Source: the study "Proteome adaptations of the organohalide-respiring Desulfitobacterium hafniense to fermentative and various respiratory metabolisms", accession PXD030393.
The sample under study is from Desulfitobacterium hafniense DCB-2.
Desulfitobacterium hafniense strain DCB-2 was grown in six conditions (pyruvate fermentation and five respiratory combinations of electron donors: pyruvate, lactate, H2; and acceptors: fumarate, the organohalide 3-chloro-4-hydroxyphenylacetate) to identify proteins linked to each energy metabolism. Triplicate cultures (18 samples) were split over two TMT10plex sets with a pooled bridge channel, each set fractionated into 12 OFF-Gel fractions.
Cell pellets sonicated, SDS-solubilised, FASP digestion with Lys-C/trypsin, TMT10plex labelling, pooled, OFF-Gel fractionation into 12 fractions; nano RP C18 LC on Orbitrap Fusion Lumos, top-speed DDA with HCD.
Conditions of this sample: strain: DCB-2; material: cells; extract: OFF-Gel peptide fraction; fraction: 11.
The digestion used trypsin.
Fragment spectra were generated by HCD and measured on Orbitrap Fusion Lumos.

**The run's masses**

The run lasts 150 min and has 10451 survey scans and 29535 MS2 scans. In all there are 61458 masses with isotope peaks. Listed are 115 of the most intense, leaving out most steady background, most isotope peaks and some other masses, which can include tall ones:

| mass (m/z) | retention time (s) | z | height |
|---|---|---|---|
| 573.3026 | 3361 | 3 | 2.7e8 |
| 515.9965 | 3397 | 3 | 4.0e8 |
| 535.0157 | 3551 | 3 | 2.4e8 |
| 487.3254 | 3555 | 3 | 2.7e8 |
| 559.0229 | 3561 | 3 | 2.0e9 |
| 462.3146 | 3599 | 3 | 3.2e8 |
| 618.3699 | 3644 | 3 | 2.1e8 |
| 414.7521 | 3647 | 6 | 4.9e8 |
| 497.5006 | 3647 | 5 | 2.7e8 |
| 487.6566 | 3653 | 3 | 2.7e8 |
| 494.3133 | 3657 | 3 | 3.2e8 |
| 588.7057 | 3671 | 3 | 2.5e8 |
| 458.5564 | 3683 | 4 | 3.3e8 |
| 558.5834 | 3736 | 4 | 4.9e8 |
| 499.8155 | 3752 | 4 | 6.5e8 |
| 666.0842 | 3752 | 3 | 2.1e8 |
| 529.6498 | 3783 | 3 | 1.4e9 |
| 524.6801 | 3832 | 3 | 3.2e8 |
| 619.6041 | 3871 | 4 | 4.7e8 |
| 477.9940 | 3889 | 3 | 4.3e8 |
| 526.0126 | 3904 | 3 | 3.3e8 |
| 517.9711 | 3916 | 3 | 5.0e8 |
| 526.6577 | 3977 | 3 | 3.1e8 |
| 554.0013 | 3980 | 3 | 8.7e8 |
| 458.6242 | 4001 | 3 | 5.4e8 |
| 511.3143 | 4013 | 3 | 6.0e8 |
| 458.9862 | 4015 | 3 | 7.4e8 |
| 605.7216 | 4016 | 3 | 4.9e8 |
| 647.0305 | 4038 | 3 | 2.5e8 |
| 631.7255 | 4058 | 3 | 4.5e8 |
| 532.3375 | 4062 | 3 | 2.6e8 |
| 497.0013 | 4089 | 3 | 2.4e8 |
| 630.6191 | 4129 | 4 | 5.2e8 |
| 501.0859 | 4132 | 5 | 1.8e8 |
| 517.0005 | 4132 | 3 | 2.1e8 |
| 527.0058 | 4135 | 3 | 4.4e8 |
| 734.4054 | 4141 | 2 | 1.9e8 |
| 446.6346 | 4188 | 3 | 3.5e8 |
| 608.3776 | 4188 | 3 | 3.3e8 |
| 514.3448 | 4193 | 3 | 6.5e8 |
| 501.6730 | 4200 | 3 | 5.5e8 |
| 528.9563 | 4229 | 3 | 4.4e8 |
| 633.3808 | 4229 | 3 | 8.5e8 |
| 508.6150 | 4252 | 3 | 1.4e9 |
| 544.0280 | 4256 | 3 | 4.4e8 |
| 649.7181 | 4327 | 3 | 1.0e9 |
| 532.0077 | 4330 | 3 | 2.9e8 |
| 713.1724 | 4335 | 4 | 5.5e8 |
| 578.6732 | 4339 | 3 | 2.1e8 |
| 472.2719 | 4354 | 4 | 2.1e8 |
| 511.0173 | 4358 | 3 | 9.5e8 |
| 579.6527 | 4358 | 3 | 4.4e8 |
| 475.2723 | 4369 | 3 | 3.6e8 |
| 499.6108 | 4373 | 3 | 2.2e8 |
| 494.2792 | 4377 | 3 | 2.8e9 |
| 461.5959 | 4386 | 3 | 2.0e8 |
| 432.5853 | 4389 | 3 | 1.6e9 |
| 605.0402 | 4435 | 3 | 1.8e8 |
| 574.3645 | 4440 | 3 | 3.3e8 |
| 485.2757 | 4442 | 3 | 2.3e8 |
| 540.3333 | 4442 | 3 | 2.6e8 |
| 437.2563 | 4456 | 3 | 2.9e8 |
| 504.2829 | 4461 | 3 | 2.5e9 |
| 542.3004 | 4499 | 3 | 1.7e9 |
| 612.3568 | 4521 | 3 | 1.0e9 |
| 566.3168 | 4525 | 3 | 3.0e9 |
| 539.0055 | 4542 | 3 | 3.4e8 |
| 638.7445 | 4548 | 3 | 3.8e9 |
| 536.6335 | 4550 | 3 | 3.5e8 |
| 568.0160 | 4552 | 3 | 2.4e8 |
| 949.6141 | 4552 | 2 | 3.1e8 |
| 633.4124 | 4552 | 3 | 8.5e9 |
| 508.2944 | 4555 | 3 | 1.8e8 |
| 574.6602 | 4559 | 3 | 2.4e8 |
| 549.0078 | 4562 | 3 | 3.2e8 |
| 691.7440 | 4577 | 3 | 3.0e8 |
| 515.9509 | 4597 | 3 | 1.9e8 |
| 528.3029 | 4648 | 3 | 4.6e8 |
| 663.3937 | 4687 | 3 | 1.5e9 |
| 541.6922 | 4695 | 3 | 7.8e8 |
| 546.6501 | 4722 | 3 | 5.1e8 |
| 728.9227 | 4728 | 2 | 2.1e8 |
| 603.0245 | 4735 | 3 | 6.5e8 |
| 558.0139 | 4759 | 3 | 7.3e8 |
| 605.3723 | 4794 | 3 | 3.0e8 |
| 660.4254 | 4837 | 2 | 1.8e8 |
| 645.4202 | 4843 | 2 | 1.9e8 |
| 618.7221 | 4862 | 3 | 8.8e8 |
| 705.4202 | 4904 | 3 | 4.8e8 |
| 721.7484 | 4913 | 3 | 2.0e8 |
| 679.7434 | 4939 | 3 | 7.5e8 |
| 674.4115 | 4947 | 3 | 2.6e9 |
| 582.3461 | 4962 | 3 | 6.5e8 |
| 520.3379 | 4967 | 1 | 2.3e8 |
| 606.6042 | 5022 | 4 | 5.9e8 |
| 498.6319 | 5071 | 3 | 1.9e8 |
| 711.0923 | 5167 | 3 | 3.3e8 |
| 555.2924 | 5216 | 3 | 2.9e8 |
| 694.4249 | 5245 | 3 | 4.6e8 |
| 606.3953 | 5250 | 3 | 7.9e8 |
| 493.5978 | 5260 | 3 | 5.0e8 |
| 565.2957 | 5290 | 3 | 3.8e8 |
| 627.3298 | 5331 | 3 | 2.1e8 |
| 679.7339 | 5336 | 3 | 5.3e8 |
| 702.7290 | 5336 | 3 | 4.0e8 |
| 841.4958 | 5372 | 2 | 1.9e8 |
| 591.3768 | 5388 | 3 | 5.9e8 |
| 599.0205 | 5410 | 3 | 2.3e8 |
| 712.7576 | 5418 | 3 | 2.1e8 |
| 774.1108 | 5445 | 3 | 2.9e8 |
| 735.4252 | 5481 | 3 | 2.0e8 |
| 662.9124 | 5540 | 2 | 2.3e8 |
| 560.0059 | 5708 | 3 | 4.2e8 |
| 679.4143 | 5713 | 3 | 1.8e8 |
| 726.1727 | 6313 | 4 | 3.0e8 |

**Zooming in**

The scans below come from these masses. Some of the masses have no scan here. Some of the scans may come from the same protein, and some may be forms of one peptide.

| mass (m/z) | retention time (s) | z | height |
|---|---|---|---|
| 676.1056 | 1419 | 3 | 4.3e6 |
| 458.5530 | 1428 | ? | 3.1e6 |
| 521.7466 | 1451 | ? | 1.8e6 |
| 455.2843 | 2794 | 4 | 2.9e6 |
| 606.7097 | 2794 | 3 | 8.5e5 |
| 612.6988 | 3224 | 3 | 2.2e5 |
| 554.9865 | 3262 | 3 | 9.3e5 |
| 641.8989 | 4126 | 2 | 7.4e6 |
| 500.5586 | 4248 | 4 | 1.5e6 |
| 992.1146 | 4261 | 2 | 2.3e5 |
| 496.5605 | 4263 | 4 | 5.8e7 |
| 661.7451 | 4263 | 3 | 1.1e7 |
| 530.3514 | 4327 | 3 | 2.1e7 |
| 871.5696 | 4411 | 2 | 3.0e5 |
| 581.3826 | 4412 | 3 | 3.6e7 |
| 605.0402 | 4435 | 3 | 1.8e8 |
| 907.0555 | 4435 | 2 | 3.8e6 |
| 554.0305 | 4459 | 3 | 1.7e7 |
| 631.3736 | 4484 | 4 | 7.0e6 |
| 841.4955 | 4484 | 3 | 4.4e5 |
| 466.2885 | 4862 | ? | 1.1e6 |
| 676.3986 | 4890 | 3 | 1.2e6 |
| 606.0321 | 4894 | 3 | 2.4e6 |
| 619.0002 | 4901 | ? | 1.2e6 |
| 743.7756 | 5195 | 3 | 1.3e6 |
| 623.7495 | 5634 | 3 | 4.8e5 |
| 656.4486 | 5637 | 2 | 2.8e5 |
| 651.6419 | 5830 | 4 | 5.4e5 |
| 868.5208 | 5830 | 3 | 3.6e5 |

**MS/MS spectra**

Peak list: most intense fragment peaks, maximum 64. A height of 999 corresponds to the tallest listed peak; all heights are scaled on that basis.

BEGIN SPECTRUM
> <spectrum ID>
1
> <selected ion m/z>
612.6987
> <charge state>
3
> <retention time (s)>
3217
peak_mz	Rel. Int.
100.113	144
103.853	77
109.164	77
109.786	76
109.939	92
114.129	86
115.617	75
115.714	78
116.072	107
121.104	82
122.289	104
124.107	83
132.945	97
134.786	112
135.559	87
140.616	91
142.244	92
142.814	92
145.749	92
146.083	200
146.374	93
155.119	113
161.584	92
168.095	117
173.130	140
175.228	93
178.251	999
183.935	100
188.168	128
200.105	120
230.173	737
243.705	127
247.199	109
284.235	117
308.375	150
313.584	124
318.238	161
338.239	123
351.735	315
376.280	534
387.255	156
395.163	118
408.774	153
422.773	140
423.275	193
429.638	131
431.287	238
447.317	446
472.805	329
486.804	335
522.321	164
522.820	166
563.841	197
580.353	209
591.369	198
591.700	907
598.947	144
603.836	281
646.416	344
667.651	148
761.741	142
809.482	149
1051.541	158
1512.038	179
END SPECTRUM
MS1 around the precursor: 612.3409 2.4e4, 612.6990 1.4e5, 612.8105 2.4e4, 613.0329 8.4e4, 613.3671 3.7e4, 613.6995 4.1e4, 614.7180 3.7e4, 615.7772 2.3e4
What each peak is:
230.17  whole tag
351.74  b(2)++
376.28  y(1)
387.26  b(3)++
422.77  b(4)++
447.32  y(2)
486.80  b(5)++
522.32  b(6)++
522.82  b(6)++ isotope
591.37  precursor-CH4SO+++
646.42  y(4)
Likeliest peptide: (+229.16)-K(+229.16)DAAQAM(+15.99)AQAK(+229.16)
Confidence in the match: 0.99
Could also be: -

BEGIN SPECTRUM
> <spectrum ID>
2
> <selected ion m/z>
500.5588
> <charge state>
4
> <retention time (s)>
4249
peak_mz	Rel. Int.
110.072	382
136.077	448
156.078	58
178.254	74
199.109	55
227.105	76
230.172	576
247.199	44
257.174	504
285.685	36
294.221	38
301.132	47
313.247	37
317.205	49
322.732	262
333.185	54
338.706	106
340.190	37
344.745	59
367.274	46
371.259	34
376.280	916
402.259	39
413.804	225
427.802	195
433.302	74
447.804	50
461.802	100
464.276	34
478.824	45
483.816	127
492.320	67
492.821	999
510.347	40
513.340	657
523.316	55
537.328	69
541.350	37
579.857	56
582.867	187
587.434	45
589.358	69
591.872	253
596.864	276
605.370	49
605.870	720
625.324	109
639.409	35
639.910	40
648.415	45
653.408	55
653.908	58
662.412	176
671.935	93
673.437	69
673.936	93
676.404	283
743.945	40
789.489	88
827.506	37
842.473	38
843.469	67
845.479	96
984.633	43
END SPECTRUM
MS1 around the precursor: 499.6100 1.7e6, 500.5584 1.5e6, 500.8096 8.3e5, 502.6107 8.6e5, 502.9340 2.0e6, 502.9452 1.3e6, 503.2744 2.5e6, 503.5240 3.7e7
What each peak is: none made
Likeliest peptide: no confident match

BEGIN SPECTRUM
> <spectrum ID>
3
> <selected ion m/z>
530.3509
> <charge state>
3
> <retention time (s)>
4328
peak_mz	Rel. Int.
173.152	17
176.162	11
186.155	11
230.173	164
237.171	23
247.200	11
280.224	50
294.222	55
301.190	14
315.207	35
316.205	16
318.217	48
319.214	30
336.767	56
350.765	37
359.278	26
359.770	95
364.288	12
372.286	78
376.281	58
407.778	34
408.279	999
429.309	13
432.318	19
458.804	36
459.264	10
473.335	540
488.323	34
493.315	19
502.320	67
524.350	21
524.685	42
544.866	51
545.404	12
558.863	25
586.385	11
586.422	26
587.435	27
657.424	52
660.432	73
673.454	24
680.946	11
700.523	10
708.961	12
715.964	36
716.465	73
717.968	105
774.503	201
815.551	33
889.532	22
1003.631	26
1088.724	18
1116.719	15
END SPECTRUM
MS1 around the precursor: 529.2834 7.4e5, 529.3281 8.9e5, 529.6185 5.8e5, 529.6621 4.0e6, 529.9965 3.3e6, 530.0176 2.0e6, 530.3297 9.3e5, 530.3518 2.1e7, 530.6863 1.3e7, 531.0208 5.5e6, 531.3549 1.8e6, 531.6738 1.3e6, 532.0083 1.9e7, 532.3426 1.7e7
What each peak is:
230.17  whole tag
237.17  y(2)++
294.22  b(1)++
350.77  b(2)++
376.28  y(1)
408.28  b(3)++
458.80  b(4)++
473.34  y(2)
493.32  b(5)-H2O++
502.32  b(5)++
524.35  precursor-H2O+++
558.86  b(6)++
586.42  y(3)
587.44  b(1)
673.45  y(4)
700.52  b(2)
774.50  y(5)
815.55  b(3)
889.53  y(6)
1003.63  b(5)
1088.72  a(6)
1116.72  b(6)
Likeliest peptide: (+229.16)-K(+229.16)LN(+0.98)TSIPK(+229.16)
Confidence in the match: 0.99
Could also be: -

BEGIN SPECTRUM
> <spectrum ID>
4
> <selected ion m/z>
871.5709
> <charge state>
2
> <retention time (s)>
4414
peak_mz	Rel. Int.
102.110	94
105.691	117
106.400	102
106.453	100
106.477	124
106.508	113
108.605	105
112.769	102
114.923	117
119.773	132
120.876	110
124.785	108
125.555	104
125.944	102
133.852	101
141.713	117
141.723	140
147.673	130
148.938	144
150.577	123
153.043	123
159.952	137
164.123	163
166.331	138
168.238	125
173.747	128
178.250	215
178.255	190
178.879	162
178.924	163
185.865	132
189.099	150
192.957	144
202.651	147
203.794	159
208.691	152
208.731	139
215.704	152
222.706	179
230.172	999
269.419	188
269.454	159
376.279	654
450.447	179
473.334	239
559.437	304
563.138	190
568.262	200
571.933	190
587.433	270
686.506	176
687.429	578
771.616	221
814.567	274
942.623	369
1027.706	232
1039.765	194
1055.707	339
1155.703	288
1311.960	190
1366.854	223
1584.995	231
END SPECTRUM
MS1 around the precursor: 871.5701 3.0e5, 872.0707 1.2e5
What each peak is:
230.17  whole tag
376.28  y(1)
559.44  a(1)
587.43  b(1)
686.51  b(2)
687.43  y(4)
814.57  b(3)
942.62  b(5)
1027.71  a(6)
1055.71  b(6)
1155.70  y(9)
1366.85  b(9)
Likeliest peptide: (+229.16)-K(+229.16)VQAGLPVDK(+229.16)
Confidence in the match: 0.95
Could also be: -

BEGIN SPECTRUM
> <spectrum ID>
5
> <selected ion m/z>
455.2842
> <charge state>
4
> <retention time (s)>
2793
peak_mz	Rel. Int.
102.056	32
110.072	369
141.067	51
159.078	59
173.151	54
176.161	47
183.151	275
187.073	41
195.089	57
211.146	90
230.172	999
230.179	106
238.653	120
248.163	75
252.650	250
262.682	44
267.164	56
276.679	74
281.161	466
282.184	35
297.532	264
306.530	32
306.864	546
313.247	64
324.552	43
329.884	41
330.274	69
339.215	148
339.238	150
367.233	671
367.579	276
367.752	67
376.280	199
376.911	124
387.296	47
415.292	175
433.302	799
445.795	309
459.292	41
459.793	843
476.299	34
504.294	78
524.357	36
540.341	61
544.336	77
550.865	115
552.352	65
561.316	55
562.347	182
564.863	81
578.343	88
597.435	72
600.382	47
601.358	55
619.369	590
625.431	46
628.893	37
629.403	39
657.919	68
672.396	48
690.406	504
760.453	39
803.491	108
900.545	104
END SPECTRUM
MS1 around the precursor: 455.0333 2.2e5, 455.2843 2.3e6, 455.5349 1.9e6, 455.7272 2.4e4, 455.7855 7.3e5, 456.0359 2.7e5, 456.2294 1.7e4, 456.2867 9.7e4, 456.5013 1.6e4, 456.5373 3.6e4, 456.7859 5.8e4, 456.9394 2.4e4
What each peak is:
102.06  E immonium
110.07  H immonium
159.08  internal GE-CO
183.15  internal PL-CO
187.07  internal GE
195.09  internal HG
211.15  internal PL
230.17  whole tag
252.65  b(2)++
281.16  b(3)++
282.18  internal PLA
306.86  b(4)+++
339.22  b(5)+++
339.24  a(1)
367.23  b(1)
376.28  y(1)
376.91  b(6)+++
415.29  y(2)-H2O
433.30  y(2)
459.79  b(4)++
476.30  a(2)
504.29  b(2)
544.34  y(3)-H2O
552.35  internal HGK(+229.16)
561.32  b(3)
562.35  y(3)
564.86  b(6)++
600.38  b(7)++
601.36  y(4)-H2O
619.37  y(4)
625.43  internal GK(+229.16)PL
628.89  b(8)++
629.40  y(8)++
657.92  y(9)++
672.40  y(5)-H2O
690.41  y(5)
803.49  y(6)
900.55  y(7)
Likeliest peptide: (+229.16)-HHGK(+229.16)PLAGEGK(+229.16)
Confidence in the match: 0.99
Could also be: -

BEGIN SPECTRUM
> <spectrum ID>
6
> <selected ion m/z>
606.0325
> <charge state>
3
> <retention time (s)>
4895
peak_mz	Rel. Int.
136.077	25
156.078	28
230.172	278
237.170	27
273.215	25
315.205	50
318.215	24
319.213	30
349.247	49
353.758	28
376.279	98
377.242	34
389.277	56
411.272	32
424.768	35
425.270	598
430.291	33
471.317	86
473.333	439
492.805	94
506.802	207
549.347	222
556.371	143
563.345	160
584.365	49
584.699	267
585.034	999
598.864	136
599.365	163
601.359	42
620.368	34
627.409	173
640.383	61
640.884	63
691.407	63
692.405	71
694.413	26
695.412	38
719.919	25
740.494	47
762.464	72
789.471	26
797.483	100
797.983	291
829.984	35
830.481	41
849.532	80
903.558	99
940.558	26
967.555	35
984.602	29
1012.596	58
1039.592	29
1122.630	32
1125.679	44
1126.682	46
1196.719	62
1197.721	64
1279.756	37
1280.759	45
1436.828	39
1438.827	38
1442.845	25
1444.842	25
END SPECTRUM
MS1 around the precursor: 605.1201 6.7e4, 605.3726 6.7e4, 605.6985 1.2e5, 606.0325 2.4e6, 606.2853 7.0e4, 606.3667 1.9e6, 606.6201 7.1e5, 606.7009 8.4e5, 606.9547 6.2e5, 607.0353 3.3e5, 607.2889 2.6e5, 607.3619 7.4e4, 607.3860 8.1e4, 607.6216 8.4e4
What each peak is:
136.08  Y immonium
230.17  whole tag
237.17  y(2)++
349.25  a(1)
376.28  y(1)
377.24  b(1)
425.27  b(3)++
473.33  y(2)
506.80  b(4)++
556.37  y(3)-CH4SO
563.35  b(5)++
584.70  precursor-CH4SO+++
598.86  b(6)++
599.37  b(6)++ isotope
620.37  y(3)
627.41  y(4)-CH4SO
691.41  y(4)
740.49  y(5)-CH4SO
849.53  b(3)
903.56  y(6)-CH4SO
967.56  y(6)
984.60  a(4)
1012.60  b(4)
1125.68  b(5)
1126.68  b(5) isotope
1196.72  b(6)
1197.72  b(6) isotope
1279.76  b(7)-CH4SO
1280.76  b(7)-CH4SO isotope
Likeliest peptide: (+229.16)-FK(+229.16)DYIAM(+15.99)PK(+229.16)
Confidence in the match: 0.99
Could also be: -

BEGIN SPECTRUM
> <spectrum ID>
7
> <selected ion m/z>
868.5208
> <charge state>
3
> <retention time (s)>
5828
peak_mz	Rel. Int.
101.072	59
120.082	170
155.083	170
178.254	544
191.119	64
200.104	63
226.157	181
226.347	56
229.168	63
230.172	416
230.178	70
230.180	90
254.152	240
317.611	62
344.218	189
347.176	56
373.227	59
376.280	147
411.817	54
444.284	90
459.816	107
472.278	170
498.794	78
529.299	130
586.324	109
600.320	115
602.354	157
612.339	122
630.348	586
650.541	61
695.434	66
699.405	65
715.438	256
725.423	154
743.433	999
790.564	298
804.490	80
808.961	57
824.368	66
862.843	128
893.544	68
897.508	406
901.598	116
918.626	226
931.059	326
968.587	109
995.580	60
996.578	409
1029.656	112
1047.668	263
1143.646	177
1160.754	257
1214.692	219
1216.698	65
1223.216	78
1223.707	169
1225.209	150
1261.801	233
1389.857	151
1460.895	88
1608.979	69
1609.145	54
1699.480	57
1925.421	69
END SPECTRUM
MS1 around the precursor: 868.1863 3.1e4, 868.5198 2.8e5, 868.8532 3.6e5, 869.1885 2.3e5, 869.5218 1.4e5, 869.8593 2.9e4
What each peak is:
101.07  Q immonium
120.08  F immonium
155.08  internal PG
200.10  internal AQ
230.17  whole tag
254.15  internal PGV
344.22  b(1)
347.18  internal FAQ
376.28  y(1)
444.28  a(2)
459.82  y(4)++
472.28  b(2)
529.30  b(3)
600.32  internal PGVFAQ
602.35  a(4)
612.34  b(4)-H2O
630.35  b(4)
695.43  y(8)++
715.44  a(5)
725.42  b(5)-H2O
743.43  b(5)
790.56  y(3)
804.49  y(10)++
862.84  precursor-NH3+++
897.51  b(7)
901.60  y(4)-NH3
918.63  y(4)
931.06  y(13)++
968.59  a(8)
996.58  b(8)
1029.66  y(5)-H2O
1047.67  y(5)
1143.65  b(9)
1160.75  y(6)
1214.69  b(10)
1261.80  y(7)
1389.86  y(8)
1460.90  y(9)
Likeliest peptide: (+229.16)-NQGTLPGVFAQTLEQGK(+229.16)K(+229.16)
Confidence in the match: 0.99
Could also be: -

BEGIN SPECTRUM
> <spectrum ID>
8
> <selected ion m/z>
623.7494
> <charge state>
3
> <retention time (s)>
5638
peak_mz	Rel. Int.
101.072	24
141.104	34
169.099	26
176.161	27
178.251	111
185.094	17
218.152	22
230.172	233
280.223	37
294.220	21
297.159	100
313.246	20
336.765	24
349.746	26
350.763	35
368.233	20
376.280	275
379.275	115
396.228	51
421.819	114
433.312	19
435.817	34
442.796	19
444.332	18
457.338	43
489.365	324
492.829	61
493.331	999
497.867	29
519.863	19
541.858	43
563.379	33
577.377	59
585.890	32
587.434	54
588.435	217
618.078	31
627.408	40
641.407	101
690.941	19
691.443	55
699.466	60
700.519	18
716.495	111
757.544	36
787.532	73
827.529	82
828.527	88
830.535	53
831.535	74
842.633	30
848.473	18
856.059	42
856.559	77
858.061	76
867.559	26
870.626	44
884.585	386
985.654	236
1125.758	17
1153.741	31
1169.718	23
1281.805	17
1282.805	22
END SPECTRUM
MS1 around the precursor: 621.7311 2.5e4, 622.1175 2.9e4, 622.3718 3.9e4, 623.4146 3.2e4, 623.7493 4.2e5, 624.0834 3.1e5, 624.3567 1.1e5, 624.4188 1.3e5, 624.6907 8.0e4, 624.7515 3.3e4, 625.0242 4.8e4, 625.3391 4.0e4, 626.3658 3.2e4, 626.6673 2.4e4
What each peak is:
101.07  Q immonium
141.10  internal PA-CO
169.10  internal PA
230.17  whole tag
294.22  b(1)++
297.16  internal PAQ
350.76  b(2)++
376.28  y(1)
379.28  b(3)++
396.23  internal PAQV
435.82  b(4)++
442.80  y(6)++
489.37  y(2)
493.33  b(5)++
541.86  b(6)++
577.38  b(7)++
587.43  b(1)
588.44  y(3)
618.08  precursor-NH3+++
641.41  b(8)++
690.94  b(9)++
699.47  y(4)-NH3
700.52  b(2)
716.50  y(4)
757.54  b(3)
787.53  y(5)
842.63  a(4)
867.56  y(6)-NH3
870.63  b(4)
884.59  y(6)
985.65  b(5)
1125.76  a(7)
1153.74  b(7)
1169.72  y(9)
1281.81  b(8)
1282.81  y(10)
Likeliest peptide: (+229.16)-K(+229.16)LGLDPAQVLK(+229.16)
Confidence in the match: 0.99
Could also be: -

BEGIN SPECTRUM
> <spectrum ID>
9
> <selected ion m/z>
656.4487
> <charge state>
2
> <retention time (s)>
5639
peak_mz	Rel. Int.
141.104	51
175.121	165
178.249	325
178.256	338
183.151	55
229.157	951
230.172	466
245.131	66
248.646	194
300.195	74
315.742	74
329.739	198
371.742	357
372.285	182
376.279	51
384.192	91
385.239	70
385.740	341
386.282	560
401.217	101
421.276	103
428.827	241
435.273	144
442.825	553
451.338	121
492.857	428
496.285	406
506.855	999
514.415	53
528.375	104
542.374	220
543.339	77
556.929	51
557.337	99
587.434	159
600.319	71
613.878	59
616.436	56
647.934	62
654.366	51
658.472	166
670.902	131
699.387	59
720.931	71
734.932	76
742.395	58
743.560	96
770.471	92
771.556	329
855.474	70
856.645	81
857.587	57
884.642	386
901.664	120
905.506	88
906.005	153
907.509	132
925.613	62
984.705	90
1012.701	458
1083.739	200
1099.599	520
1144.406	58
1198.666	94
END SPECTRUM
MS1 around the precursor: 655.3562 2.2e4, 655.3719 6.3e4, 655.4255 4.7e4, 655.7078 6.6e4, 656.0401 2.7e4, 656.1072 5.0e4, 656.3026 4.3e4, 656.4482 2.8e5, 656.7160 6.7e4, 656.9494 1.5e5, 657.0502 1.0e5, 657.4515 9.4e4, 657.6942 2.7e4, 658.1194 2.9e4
What each peak is:
229.16  y(2)
230.17  whole tag
300.20  y(3)
442.83  b(4)++
506.86  b(5)++
542.37  b(6)++
587.43  b(1)
647.93  precursor-NH3++
658.47  b(2)
743.56  a(3)
771.56  b(3)
856.65  a(4)
884.64  b(4)
984.71  a(5)
1012.70  b(5)
1083.74  b(6)
Likeliest peptide: (+229.16)-K(+229.16)ALLQAPL
Confidence in the match: 0.98
Could also be: -

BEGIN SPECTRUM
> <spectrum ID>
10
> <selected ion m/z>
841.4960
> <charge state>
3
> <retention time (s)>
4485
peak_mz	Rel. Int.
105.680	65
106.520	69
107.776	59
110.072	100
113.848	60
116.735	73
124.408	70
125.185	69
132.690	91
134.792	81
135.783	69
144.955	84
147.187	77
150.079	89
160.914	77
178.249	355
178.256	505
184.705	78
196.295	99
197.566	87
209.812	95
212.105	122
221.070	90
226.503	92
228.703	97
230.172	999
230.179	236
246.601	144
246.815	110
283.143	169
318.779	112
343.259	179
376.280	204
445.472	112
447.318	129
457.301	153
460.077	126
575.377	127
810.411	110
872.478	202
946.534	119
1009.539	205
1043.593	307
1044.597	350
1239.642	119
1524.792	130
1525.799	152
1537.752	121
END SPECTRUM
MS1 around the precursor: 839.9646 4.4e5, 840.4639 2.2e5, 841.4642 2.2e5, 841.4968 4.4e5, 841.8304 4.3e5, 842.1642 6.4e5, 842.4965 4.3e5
What each peak is:
110.07  H immonium
230.17  whole tag
283.14  internal PNA
343.26  b(1)
376.28  y(1)
447.32  y(2)
457.30  b(2)
575.38  y(3)
872.48  b(6)
946.53  y(6)
1009.54  b(7)
1043.59  y(7)
1044.60  y(7) isotope
Likeliest peptide: (+229.16)-INANTEHLK(+229.16)PNAWQAK(+229.16)
Confidence in the match: 0.99
Could also be: -

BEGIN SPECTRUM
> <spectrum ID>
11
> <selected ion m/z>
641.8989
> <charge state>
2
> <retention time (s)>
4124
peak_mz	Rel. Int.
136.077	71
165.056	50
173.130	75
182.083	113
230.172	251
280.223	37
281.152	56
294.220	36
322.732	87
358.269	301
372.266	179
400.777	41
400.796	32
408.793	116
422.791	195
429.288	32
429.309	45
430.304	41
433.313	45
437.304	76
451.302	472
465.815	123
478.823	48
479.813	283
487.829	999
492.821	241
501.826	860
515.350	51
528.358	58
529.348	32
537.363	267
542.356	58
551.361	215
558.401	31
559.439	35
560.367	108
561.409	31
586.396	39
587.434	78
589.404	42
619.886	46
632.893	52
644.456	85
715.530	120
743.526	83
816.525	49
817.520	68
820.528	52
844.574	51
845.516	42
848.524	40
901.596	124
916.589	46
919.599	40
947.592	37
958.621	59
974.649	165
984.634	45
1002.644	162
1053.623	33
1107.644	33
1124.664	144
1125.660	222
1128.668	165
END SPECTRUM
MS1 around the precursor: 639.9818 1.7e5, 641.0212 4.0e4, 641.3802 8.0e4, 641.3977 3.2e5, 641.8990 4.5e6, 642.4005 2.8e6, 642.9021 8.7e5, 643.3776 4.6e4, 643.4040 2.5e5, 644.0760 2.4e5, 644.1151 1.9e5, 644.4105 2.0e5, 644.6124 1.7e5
What each peak is:
136.08  Y immonium
182.08  y(1)
230.17  whole tag
281.15  y(2)
422.79  b(4)++
451.30  b(5)++
492.82  b(6)-H2O++
501.83  b(6)++
542.36  b(7)-H2O++
551.36  b(7)++
559.44  a(1)
587.43  b(1)
632.89  precursor-H2O++
644.46  b(2)
715.53  a(3)
743.53  b(3)
844.57  b(4)
901.60  b(5)
974.65  a(6)
984.63  b(6)-H2O
1002.64  b(6)
Likeliest peptide: (+229.16)-K(+229.16)GVTGTVY
Confidence in the match: 0.99
Could also be: -

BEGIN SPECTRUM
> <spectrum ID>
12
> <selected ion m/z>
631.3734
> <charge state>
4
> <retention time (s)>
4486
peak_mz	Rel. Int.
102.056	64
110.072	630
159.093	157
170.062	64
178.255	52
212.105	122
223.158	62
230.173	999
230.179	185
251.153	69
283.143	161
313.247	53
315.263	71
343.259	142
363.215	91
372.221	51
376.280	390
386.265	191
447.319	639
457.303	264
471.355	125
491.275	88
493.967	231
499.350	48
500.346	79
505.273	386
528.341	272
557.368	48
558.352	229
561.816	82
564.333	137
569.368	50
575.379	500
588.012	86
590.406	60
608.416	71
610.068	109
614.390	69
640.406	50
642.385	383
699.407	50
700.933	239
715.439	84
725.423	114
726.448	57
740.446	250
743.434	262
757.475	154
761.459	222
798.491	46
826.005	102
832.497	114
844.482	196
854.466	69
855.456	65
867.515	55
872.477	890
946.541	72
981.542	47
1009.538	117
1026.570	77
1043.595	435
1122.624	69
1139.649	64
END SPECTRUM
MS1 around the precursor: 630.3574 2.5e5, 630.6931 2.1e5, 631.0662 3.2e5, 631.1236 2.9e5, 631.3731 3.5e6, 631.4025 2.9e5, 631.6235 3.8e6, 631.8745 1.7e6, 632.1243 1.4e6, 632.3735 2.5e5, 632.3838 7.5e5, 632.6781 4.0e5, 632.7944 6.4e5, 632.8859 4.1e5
The same neutral mass as scan 10, at another charge and at about the same time. The peaks in common include that scan's b(2), b(6), b(7), y(1), y(2), y(3), y(6) and y(7).
What each peak is:
102.06  E immonium
110.07  H immonium
159.09  W immonium
212.11  internal PN
223.16  internal HL-CO
230.17  whole tag
251.15  internal HL
283.14  internal PNA
315.26  a(1)
343.26  b(1)
376.28  y(1)
447.32  y(2)
457.30  b(2)
471.36  internal LK(+229.16)
493.97  b(9)+++
500.35  a(3)
505.27  b(7)++
528.34  b(3)
557.37  y(3)-H2O
558.35  y(3)-NH3
561.82  b(8)++
564.33  b(11)+++
569.37  internal K(+229.16)PN
575.38  y(3)
588.01  b(12)+++
608.42  internal HLK(+229.16)
614.39  a(4)
640.41  internal K(+229.16)PNA
642.39  b(4)
700.93  y(8)++
715.44  a(5)
725.42  b(5)-H2O
740.45  b(9)++
743.43  b(5)
757.48  y(9)++
761.46  y(4)
826.01  y(10)++
832.50  y(5)
844.48  a(6)
854.47  b(6)-H2O
855.46  b(6)-NH3
872.48  b(6)
946.54  y(6)
981.54  a(7)
1009.54  b(7)
1026.57  y(7)-NH3
1043.60  y(7)
1122.62  b(8)
Likeliest peptide: (+229.16)-INANTEHLK(+229.16)PNAWQAK(+229.16)
Confidence in the match: 0.99
Could also be: -

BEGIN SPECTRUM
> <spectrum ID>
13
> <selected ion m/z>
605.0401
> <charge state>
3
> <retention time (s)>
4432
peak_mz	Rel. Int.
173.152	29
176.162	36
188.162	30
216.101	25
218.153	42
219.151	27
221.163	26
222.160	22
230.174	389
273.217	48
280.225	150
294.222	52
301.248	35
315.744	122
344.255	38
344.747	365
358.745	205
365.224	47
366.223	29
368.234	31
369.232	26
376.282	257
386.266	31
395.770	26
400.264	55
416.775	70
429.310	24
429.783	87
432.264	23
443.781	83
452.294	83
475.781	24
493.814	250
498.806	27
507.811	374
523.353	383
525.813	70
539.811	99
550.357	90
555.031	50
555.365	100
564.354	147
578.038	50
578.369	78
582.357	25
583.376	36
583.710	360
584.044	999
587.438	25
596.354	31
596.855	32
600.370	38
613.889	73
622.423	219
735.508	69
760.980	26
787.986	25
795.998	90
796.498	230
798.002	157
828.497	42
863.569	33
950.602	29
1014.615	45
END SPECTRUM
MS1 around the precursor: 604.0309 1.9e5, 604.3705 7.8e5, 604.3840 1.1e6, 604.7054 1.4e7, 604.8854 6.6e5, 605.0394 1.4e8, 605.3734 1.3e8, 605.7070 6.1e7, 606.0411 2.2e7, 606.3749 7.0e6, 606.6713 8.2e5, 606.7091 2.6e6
What each peak is:
230.17  whole tag
294.22  b(1)++
358.75  b(2)++
376.28  y(1)
432.26  b(3)++
475.78  b(4)++
523.35  y(2)
539.81  b(5)++
583.71  precursor-CH4SO+++
587.44  b(1)
596.35  b(6)++
596.86  b(6)++ isotope
622.42  y(3)
735.51  y(4)
863.57  y(5)
950.60  y(6)
1014.62  b(5)-CH4SO
Likeliest peptide: (+229.16)-K(+229.16)EM(+15.99)SQIVFK(+229.16)
Confidence in the match: 0.99
Could also be: -

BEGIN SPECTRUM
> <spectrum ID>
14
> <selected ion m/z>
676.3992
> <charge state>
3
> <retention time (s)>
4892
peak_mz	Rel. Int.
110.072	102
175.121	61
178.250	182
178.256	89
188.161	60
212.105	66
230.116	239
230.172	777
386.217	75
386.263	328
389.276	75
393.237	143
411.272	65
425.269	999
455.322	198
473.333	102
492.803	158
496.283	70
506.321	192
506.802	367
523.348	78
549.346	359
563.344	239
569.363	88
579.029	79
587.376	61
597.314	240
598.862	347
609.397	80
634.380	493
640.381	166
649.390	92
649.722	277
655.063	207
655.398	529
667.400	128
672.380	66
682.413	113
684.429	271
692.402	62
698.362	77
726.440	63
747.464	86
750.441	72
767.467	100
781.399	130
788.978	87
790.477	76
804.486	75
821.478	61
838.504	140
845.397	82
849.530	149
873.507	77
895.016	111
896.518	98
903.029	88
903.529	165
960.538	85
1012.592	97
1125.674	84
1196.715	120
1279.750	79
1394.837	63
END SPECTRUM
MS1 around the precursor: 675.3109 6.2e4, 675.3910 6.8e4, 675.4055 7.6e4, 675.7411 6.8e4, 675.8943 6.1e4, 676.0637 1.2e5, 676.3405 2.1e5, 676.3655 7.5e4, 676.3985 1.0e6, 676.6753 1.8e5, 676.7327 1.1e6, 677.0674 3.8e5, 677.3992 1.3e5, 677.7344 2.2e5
Compared with scan 6, the neutral mass is about 211.10 Da heavier. Recurring here: scan 6's b(3), b(3)++, b(4), b(4)++, b(5), b(5)++, b(6) and b(6)++. Moved by the same mass: that scan's y(1) to 587.38 (y(3) here), y(2) to 684.43 (y(4) here).
What each peak is:
212.11  y(2)-H2O
230.12  y(2)
230.17  whole tag
425.27  b(3)++
506.80  b(4)++
563.34  b(5)++
569.36  y(3)-H2O
587.38  y(3)
598.86  b(6)++
655.06  precursor-CH4SO+++
667.40  y(4)-NH3
672.38  b(7)++
684.43  y(4)
767.47  y(5)-CH4SO
838.50  y(6)-CH4SO
849.53  b(3)
1012.59  b(4)
1125.67  b(5)
1196.72  b(6)
1279.75  b(7)-CH4SO
Likeliest peptide: (+229.16)-FK(+229.16)DYIAM(+15.99)PK(+229.16)PN
Confidence in the match: 0.99
Could also be: -

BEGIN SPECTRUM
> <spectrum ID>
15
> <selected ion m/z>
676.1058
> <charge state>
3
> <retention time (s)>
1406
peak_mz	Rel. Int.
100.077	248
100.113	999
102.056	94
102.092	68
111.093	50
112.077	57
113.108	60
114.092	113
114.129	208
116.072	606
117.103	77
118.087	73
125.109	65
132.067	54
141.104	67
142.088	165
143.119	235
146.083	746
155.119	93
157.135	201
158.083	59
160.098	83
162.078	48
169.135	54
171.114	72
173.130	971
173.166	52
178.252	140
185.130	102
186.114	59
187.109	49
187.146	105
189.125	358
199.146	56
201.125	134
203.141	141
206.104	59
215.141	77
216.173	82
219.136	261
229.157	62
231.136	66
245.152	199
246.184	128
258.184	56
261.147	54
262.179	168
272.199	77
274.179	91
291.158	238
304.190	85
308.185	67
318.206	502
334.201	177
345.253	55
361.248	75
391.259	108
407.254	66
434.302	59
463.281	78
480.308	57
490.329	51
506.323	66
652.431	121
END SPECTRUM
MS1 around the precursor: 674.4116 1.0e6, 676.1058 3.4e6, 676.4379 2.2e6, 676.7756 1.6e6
What each peak is: none made
Likeliest peptide: not identified

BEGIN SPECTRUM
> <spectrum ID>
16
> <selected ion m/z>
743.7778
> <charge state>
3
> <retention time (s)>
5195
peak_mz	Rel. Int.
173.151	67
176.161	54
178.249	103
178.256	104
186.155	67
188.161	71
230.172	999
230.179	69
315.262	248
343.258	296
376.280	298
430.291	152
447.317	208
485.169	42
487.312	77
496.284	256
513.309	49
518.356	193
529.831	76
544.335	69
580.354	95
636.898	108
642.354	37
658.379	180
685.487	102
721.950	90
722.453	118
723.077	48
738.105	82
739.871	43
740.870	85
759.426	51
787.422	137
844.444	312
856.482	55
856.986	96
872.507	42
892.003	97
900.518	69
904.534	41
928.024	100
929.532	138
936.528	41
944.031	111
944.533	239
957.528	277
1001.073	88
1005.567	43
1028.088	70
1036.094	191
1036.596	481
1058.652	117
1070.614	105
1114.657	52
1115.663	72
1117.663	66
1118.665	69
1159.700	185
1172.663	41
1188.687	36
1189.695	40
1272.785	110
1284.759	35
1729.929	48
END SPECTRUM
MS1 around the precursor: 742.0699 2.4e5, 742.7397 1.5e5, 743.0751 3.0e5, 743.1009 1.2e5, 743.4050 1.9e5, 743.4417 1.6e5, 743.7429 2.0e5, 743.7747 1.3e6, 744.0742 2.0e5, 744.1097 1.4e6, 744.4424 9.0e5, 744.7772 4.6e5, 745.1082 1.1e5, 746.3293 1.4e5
What each peak is: none made
Likeliest peptide: no peptide assigned

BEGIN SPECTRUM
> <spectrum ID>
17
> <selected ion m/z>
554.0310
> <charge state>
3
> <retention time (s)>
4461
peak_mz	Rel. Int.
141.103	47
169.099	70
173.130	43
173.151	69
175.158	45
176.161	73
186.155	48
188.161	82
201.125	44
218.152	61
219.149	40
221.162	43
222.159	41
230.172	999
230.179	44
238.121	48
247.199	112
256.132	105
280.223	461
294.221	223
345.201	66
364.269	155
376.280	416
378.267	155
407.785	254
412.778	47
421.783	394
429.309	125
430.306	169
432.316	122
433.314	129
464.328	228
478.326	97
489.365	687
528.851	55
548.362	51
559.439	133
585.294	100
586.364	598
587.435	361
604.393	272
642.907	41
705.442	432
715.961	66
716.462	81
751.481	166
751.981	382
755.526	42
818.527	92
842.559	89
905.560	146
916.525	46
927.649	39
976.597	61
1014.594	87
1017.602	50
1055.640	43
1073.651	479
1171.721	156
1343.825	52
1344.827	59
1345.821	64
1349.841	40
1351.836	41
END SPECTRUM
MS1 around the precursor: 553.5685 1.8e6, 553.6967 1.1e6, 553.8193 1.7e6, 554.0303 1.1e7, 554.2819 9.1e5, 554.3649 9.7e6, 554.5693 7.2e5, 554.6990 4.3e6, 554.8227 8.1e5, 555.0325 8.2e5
What each peak is:
141.10  internal PA-CO
169.10  internal PA
173.13  internal SI-CO
201.13  internal SI
230.17  whole tag
238.12  internal PAS-H2O
256.13  internal PAS
294.22  b(1)++
376.28  y(1)
378.27  b(3)++
412.78  b(4)-H2O++
421.78  b(4)++
478.33  b(5)++
489.37  y(2)
528.85  b(6)++
559.44  a(1)
585.29  internal PASITD
586.36  b(7)++
587.44  b(1)
604.39  y(3)
642.91  b(8)++
705.44  y(4)
755.53  b(3)
818.53  y(5)
842.56  b(4)
905.56  y(6)
976.60  y(7)
1055.64  y(8)-H2O
1073.65  y(8)
1171.72  b(7)
Likeliest peptide: (+229.16)-K(+229.16)PASITDIK(+229.16)
Confidence in the match: 0.99
Could also be: -

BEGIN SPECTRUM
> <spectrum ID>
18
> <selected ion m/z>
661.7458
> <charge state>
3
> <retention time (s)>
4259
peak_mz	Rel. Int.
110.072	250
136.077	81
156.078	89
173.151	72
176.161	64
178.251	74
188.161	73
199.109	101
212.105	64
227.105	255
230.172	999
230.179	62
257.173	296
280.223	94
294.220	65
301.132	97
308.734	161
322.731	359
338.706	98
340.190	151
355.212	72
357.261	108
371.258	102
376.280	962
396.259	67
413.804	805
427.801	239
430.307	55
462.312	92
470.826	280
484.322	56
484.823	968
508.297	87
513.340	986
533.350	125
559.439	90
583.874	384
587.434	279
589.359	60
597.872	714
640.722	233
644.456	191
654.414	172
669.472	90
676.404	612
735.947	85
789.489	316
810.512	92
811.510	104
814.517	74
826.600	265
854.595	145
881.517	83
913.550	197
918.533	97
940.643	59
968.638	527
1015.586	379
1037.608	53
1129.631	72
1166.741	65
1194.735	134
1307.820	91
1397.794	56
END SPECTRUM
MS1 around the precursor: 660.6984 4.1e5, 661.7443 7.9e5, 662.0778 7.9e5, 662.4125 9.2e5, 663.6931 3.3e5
What each peak is:
110.07  H immonium
136.08  Y immonium
199.11  internal PE-CO
212.11  internal NP
227.11  internal PE
230.17  whole tag
257.17  y(2)++
294.22  b(1)++
301.13  internal YH
322.73  b(2)++
338.71  y(3)++
340.19  internal PEL
371.26  b(3)++
376.28  y(1)
427.80  b(4)++
484.82  b(5)++
508.30  y(6)++
513.34  y(2)
533.35  b(6)++
559.44  a(1)
587.43  b(1)
589.36  b(7)-NH3++
597.87  b(7)++
644.46  b(2)
654.41  b(8)++
676.40  y(3)
735.95  b(9)++
789.49  y(4)
826.60  a(4)
854.60  b(4)
918.53  y(5)
940.64  a(5)
968.64  b(5)
1015.59  y(6)
1129.63  y(7)
1166.74  a(7)
1194.74  b(7)
1307.82  b(8)
Likeliest peptide: (+229.16)-K(+229.16)GPINPELYHK(+229.16)
Confidence in the match: 0.99
Could also be: -

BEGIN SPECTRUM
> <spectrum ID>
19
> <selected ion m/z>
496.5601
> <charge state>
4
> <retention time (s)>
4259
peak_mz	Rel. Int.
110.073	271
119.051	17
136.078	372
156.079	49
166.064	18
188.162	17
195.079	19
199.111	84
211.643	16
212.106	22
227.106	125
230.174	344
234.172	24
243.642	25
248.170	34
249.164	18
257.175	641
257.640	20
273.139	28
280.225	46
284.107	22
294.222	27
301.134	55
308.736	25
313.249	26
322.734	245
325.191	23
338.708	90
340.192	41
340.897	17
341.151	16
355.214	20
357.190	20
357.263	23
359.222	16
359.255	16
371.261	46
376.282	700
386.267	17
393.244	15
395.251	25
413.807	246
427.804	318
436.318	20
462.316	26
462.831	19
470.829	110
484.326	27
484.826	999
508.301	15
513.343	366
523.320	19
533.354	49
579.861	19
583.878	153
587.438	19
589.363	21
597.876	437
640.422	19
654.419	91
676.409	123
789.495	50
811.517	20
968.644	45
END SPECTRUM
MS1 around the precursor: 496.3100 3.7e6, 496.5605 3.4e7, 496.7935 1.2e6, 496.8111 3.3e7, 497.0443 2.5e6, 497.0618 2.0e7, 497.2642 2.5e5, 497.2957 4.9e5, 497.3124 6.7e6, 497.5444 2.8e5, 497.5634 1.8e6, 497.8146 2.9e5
The same neutral mass as scan 18, in a different charge state and at about the same time. Shared peaks include that scan's b(8)++, y(1), y(2), y(2)++, y(3), y(3)++, y(4) and y(6)++.
What each peak is:
110.07  H immonium
136.08  Y immonium
199.11  internal PE-CO
212.11  internal NP
227.11  internal PE
230.17  whole tag
257.18  y(2)++
273.14  internal YH-CO
294.22  b(1)++
301.13  internal YH
322.73  b(2)++
325.19  internal PIN
338.71  y(3)++
340.19  internal PEL
341.15  internal NPE
359.26  y(1)-NH3
371.26  b(3)++
376.28  y(1)
395.25  y(4)++
427.80  b(4)++
484.83  b(5)++
508.30  y(6)++
513.34  y(2)
533.35  b(6)++
587.44  b(1)
589.36  b(7)-NH3++
597.88  b(7)++
654.42  b(8)++
676.41  y(3)
789.50  y(4)
968.64  b(5)
Likeliest peptide: (+229.16)-K(+229.16)GPINPELYHK(+229.16)
Confidence in the match: 0.99
Could also be: -

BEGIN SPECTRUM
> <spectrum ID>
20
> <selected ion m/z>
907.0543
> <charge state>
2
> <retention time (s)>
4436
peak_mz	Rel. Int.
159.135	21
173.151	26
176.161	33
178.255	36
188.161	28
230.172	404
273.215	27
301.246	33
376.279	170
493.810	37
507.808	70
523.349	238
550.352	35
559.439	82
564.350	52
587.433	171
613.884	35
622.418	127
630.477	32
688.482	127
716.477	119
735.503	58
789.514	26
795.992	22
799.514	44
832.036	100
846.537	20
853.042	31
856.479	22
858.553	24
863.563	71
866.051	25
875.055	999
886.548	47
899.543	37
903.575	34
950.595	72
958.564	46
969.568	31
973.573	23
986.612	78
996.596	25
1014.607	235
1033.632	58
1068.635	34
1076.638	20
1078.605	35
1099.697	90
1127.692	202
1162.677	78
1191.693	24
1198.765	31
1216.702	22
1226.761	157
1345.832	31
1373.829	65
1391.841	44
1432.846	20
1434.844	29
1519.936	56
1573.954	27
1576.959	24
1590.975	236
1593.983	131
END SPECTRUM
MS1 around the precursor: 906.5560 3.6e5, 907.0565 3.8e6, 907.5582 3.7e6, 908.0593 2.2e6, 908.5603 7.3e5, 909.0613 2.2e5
Same neutral mass as scan 13, in a different charge state and at about the same time. Recurring here: that scan's b(1), y(1), y(2), y(3), y(4), y(5) and y(6).
What each peak is:
230.17  whole tag
376.28  y(1)
523.35  y(2)
559.44  a(1)
587.43  b(1)
622.42  y(3)
688.48  a(2)
716.48  b(2)
735.50  y(4)
799.51  b(3)-CH4SO
846.54  y(5)-NH3
863.56  y(5)
875.06  precursor-CH4SO++
886.55  b(4)-CH4SO
950.60  y(6)
1014.61  b(5)-CH4SO
1033.63  y(7)-CH4SO
1078.61  b(5)
1127.69  b(6)-CH4SO
1162.68  y(8)-CH4SO
1191.69  b(6)
1226.76  b(7)-CH4SO
1373.83  b(8)-CH4SO
Likeliest peptide: (+229.16)-K(+229.16)EM(+15.99)SQIVFK(+229.16)
Confidence in the match: 0.99
Could also be: -

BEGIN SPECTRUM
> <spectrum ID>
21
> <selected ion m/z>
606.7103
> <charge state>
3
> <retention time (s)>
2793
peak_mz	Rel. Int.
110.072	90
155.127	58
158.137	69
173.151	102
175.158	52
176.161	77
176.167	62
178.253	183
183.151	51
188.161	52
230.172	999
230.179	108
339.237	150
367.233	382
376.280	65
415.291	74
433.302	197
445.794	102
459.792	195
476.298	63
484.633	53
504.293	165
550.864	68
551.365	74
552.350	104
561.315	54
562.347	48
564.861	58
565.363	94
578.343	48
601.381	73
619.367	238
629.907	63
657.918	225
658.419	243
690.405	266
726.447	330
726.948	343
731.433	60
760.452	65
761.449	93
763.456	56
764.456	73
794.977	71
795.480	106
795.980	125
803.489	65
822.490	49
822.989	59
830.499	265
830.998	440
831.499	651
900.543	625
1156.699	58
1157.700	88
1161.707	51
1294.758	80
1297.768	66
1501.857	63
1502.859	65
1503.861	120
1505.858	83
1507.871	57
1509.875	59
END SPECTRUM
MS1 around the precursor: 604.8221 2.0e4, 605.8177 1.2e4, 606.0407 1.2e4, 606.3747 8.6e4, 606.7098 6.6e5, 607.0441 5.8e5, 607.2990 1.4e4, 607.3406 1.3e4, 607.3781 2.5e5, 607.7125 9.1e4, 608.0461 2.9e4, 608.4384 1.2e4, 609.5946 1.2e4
The same neutral mass as scan 5, in a different charge state and at about the same time. Shared peaks include scan 5's y(1), y(2), y(3), y(4), y(5), y(6), y(7) and y(9)++.
What each peak is:
110.07  H immonium
230.17  whole tag
339.24  a(1)
367.23  b(1)
376.28  y(1)
415.29  y(2)-H2O
433.30  y(2)
459.79  b(4)++
476.30  a(2)
484.63  y(10)+++
504.29  b(2)
552.35  internal HGK(+229.16)
561.32  b(3)
562.35  y(3)
564.86  b(6)++
619.37  y(4)
657.92  y(9)++
658.42  y(9)++ isotope
690.41  y(5)
726.45  y(10)++
726.95  y(10)++ isotope
803.49  y(6)
900.54  y(7)
Likeliest peptide: (+229.16)-HHGK(+229.16)PLAGEGK(+229.16)
Confidence in the match: 0.99
Could also be: -

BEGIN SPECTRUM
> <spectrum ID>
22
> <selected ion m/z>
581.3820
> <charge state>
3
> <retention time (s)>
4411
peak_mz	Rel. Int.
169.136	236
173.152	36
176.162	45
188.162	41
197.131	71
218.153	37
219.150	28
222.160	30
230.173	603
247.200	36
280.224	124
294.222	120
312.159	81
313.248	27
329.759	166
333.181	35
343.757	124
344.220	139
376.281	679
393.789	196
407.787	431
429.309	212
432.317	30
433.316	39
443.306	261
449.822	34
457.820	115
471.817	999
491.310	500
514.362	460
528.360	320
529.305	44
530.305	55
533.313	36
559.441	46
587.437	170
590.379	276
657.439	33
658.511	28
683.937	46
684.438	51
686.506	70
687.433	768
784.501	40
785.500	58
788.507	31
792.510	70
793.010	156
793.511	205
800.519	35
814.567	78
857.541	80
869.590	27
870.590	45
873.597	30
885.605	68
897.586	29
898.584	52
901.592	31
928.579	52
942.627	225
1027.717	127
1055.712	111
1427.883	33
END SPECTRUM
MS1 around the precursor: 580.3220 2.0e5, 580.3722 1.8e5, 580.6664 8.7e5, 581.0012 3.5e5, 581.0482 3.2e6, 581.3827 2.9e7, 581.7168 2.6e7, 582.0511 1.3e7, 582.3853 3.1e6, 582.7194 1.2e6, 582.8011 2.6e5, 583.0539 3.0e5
The same neutral mass as scan 4, at another charge and at about the same time. The peaks in common include scan 4's b(1), b(2), b(3), b(5), b(6), y(1) and y(4).
What each peak is:
169.14  internal PV-CO
197.13  internal PV
230.17  whole tag
294.22  b(1)++
312.16  internal PVD
343.76  b(2)++
344.22  y(4)++
376.28  y(1)
407.79  b(3)++
443.31  b(4)++
471.82  b(5)++
491.31  y(2)
528.36  b(6)++
559.44  a(1)
587.44  b(1)
590.38  y(3)
658.51  a(2)
683.94  b(9)++
684.44  b(9)++ isotope
686.51  b(2)
687.43  y(4)
800.52  y(5)
814.57  b(3)
857.54  y(6)
885.61  b(4)
928.58  y(7)
942.63  b(5)
1027.72  a(6)
1055.71  b(6)
Likeliest peptide: (+229.16)-K(+229.16)VQAGLPVDK(+229.16)
Confidence in the match: 0.99
Could also be: -

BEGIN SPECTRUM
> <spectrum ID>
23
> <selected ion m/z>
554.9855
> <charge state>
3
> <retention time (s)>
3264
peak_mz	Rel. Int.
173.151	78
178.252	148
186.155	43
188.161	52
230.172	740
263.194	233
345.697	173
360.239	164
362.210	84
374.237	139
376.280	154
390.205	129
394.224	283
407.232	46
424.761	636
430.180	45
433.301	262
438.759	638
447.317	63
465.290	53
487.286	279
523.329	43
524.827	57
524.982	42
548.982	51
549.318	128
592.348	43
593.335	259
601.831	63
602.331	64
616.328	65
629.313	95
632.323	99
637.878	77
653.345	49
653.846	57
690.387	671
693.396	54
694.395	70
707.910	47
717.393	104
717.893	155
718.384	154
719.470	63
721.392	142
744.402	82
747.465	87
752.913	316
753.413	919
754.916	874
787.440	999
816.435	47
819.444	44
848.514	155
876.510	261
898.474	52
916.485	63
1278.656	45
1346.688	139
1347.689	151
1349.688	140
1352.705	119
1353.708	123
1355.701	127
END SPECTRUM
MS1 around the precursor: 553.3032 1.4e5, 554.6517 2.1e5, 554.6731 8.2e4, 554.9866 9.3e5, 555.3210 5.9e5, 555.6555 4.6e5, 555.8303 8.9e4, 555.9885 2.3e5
What each peak is:
230.17  whole tag
345.70  y(4)++
362.21  a(1)
374.24  b(2)++
376.28  y(1)
390.21  b(1)
394.22  y(5)++
433.30  y(2)
438.76  b(3)++
487.29  b(4)++
548.98  precursor-H2O+++
593.34  y(3)
690.39  y(4)
719.47  a(2)
747.47  b(2)
787.44  y(5)
848.51  a(3)
876.51  b(3)
898.47  y(6)-H2O
916.49  y(6)
Likeliest peptide: (+229.16)-C(+57.02)K(+229.16)EPPC(+57.02)GK(+229.16)
Confidence in the match: 0.99
Could also be: -

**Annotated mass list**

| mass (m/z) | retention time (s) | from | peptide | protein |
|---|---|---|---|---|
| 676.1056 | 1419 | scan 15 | unknown | - |
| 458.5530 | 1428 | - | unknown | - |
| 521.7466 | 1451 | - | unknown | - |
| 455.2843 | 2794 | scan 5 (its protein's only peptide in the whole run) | (+229.16)-HHGK(+229.16)PLAGEGK(+229.16) | rqcH (rests on one peptide) |
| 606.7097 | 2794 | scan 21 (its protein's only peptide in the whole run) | (+229.16)-HHGK(+229.16)PLAGEGK(+229.16) | rqcH (rests on one peptide) |
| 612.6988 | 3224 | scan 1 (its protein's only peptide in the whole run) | (+229.16)-K(+229.16)DAAQAM(+15.99)AQAK(+229.16) | Tetratricopeptide repeat protein (B8FYW3) (rests on one peptide) |
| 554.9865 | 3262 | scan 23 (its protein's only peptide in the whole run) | (+229.16)-C(+57.02)K(+229.16)EPPC(+57.02)GK(+229.16) | Cytochrome b561 bacterial/Ni-hydrogenase domain-containing protein (B8FVJ8) (rests on one peptide) |
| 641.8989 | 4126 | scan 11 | (+229.16)-K(+229.16)GVTGTVY | alaS |
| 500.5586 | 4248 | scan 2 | unknown | - |
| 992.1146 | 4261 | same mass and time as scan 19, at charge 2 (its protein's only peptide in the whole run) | (+229.16)-K(+229.16)GPINPELYHK(+229.16) | Citrate synthase (B8FY79) (rests on one peptide) |
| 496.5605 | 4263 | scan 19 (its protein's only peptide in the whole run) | (+229.16)-K(+229.16)GPINPELYHK(+229.16) | Citrate synthase (B8FY79) (rests on one peptide) |
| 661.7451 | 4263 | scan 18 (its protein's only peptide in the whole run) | (+229.16)-K(+229.16)GPINPELYHK(+229.16) | Citrate synthase (B8FY79) (rests on one peptide) |
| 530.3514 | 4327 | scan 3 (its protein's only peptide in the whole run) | (+229.16)-K(+229.16)LN(+0.98)TSIPK(+229.16) | L-lactate permease (B8G2Q9) (rests on one peptide) |
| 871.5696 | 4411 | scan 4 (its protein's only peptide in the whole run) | (+229.16)-K(+229.16)VQAGLPVDK(+229.16) | non-specific serine/threonine protein kinase (B8FS72) (rests on one peptide) |
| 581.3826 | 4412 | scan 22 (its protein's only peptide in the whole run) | (+229.16)-K(+229.16)VQAGLPVDK(+229.16) | non-specific serine/threonine protein kinase (B8FS72) (rests on one peptide) |
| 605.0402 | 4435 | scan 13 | (+229.16)-K(+229.16)EM(+15.99)SQIVFK(+229.16) | Nitroreductase (B8G1R6) |
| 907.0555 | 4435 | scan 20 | (+229.16)-K(+229.16)EM(+15.99)SQIVFK(+229.16) | Nitroreductase (B8G1R6) |
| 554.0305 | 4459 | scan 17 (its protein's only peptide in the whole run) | (+229.16)-K(+229.16)PASITDIK(+229.16) | Fumarate reductase/succinate dehydrogenase flavoprotein domain protein (B8FZT9) (rests on one peptide) |
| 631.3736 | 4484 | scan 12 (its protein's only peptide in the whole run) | (+229.16)-INANTEHLK(+229.16)PNAWQAK(+229.16) | Rhodanese domain protein (B8G167) (rests on one peptide) |
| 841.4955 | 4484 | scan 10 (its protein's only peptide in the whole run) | (+229.16)-INANTEHLK(+229.16)PNAWQAK(+229.16) | Rhodanese domain protein (B8G167) (rests on one peptide) |
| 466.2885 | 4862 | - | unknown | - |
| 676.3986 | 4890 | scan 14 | (+229.16)-FK(+229.16)DYIAM(+15.99)PK(+229.16)PN | GTP diphosphokinase (B8FQT9) |
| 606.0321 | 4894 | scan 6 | (+229.16)-FK(+229.16)DYIAM(+15.99)PK(+229.16) | GTP diphosphokinase (B8FQT9) |
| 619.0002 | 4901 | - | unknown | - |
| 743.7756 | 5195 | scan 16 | unknown | - |
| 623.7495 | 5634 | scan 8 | (+229.16)-K(+229.16)LGLDPAQVLK(+229.16) | GTP diphosphokinase (B8FQT9) |
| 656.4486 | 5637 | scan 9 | (+229.16)-K(+229.16)ALLQAPL | Nitroreductase (B8G1R6) |
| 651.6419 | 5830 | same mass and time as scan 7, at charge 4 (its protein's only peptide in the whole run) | (+229.16)-NQGTLPGVFAQTLEQGK(+229.16)K(+229.16) | carA (rests on one peptide) |
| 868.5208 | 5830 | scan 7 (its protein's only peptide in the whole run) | (+229.16)-NQGTLPGVFAQTLEQGK(+229.16)K(+229.16) | carA (rests on one peptide) |

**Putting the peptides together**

- Scans 6, 8 and 14: 3 peptides of GTP diphosphokinase (Dhaf_3609, B8FQT9). These scans cover residues 289-299 and 496-506 of its 726 residues.
- Scans 9, 13 and 20: 2 peptides of Nitroreductase (Dhaf_0372, B8G1R6). These scans cover residues 71-78 and 162-170 of its 178 residues.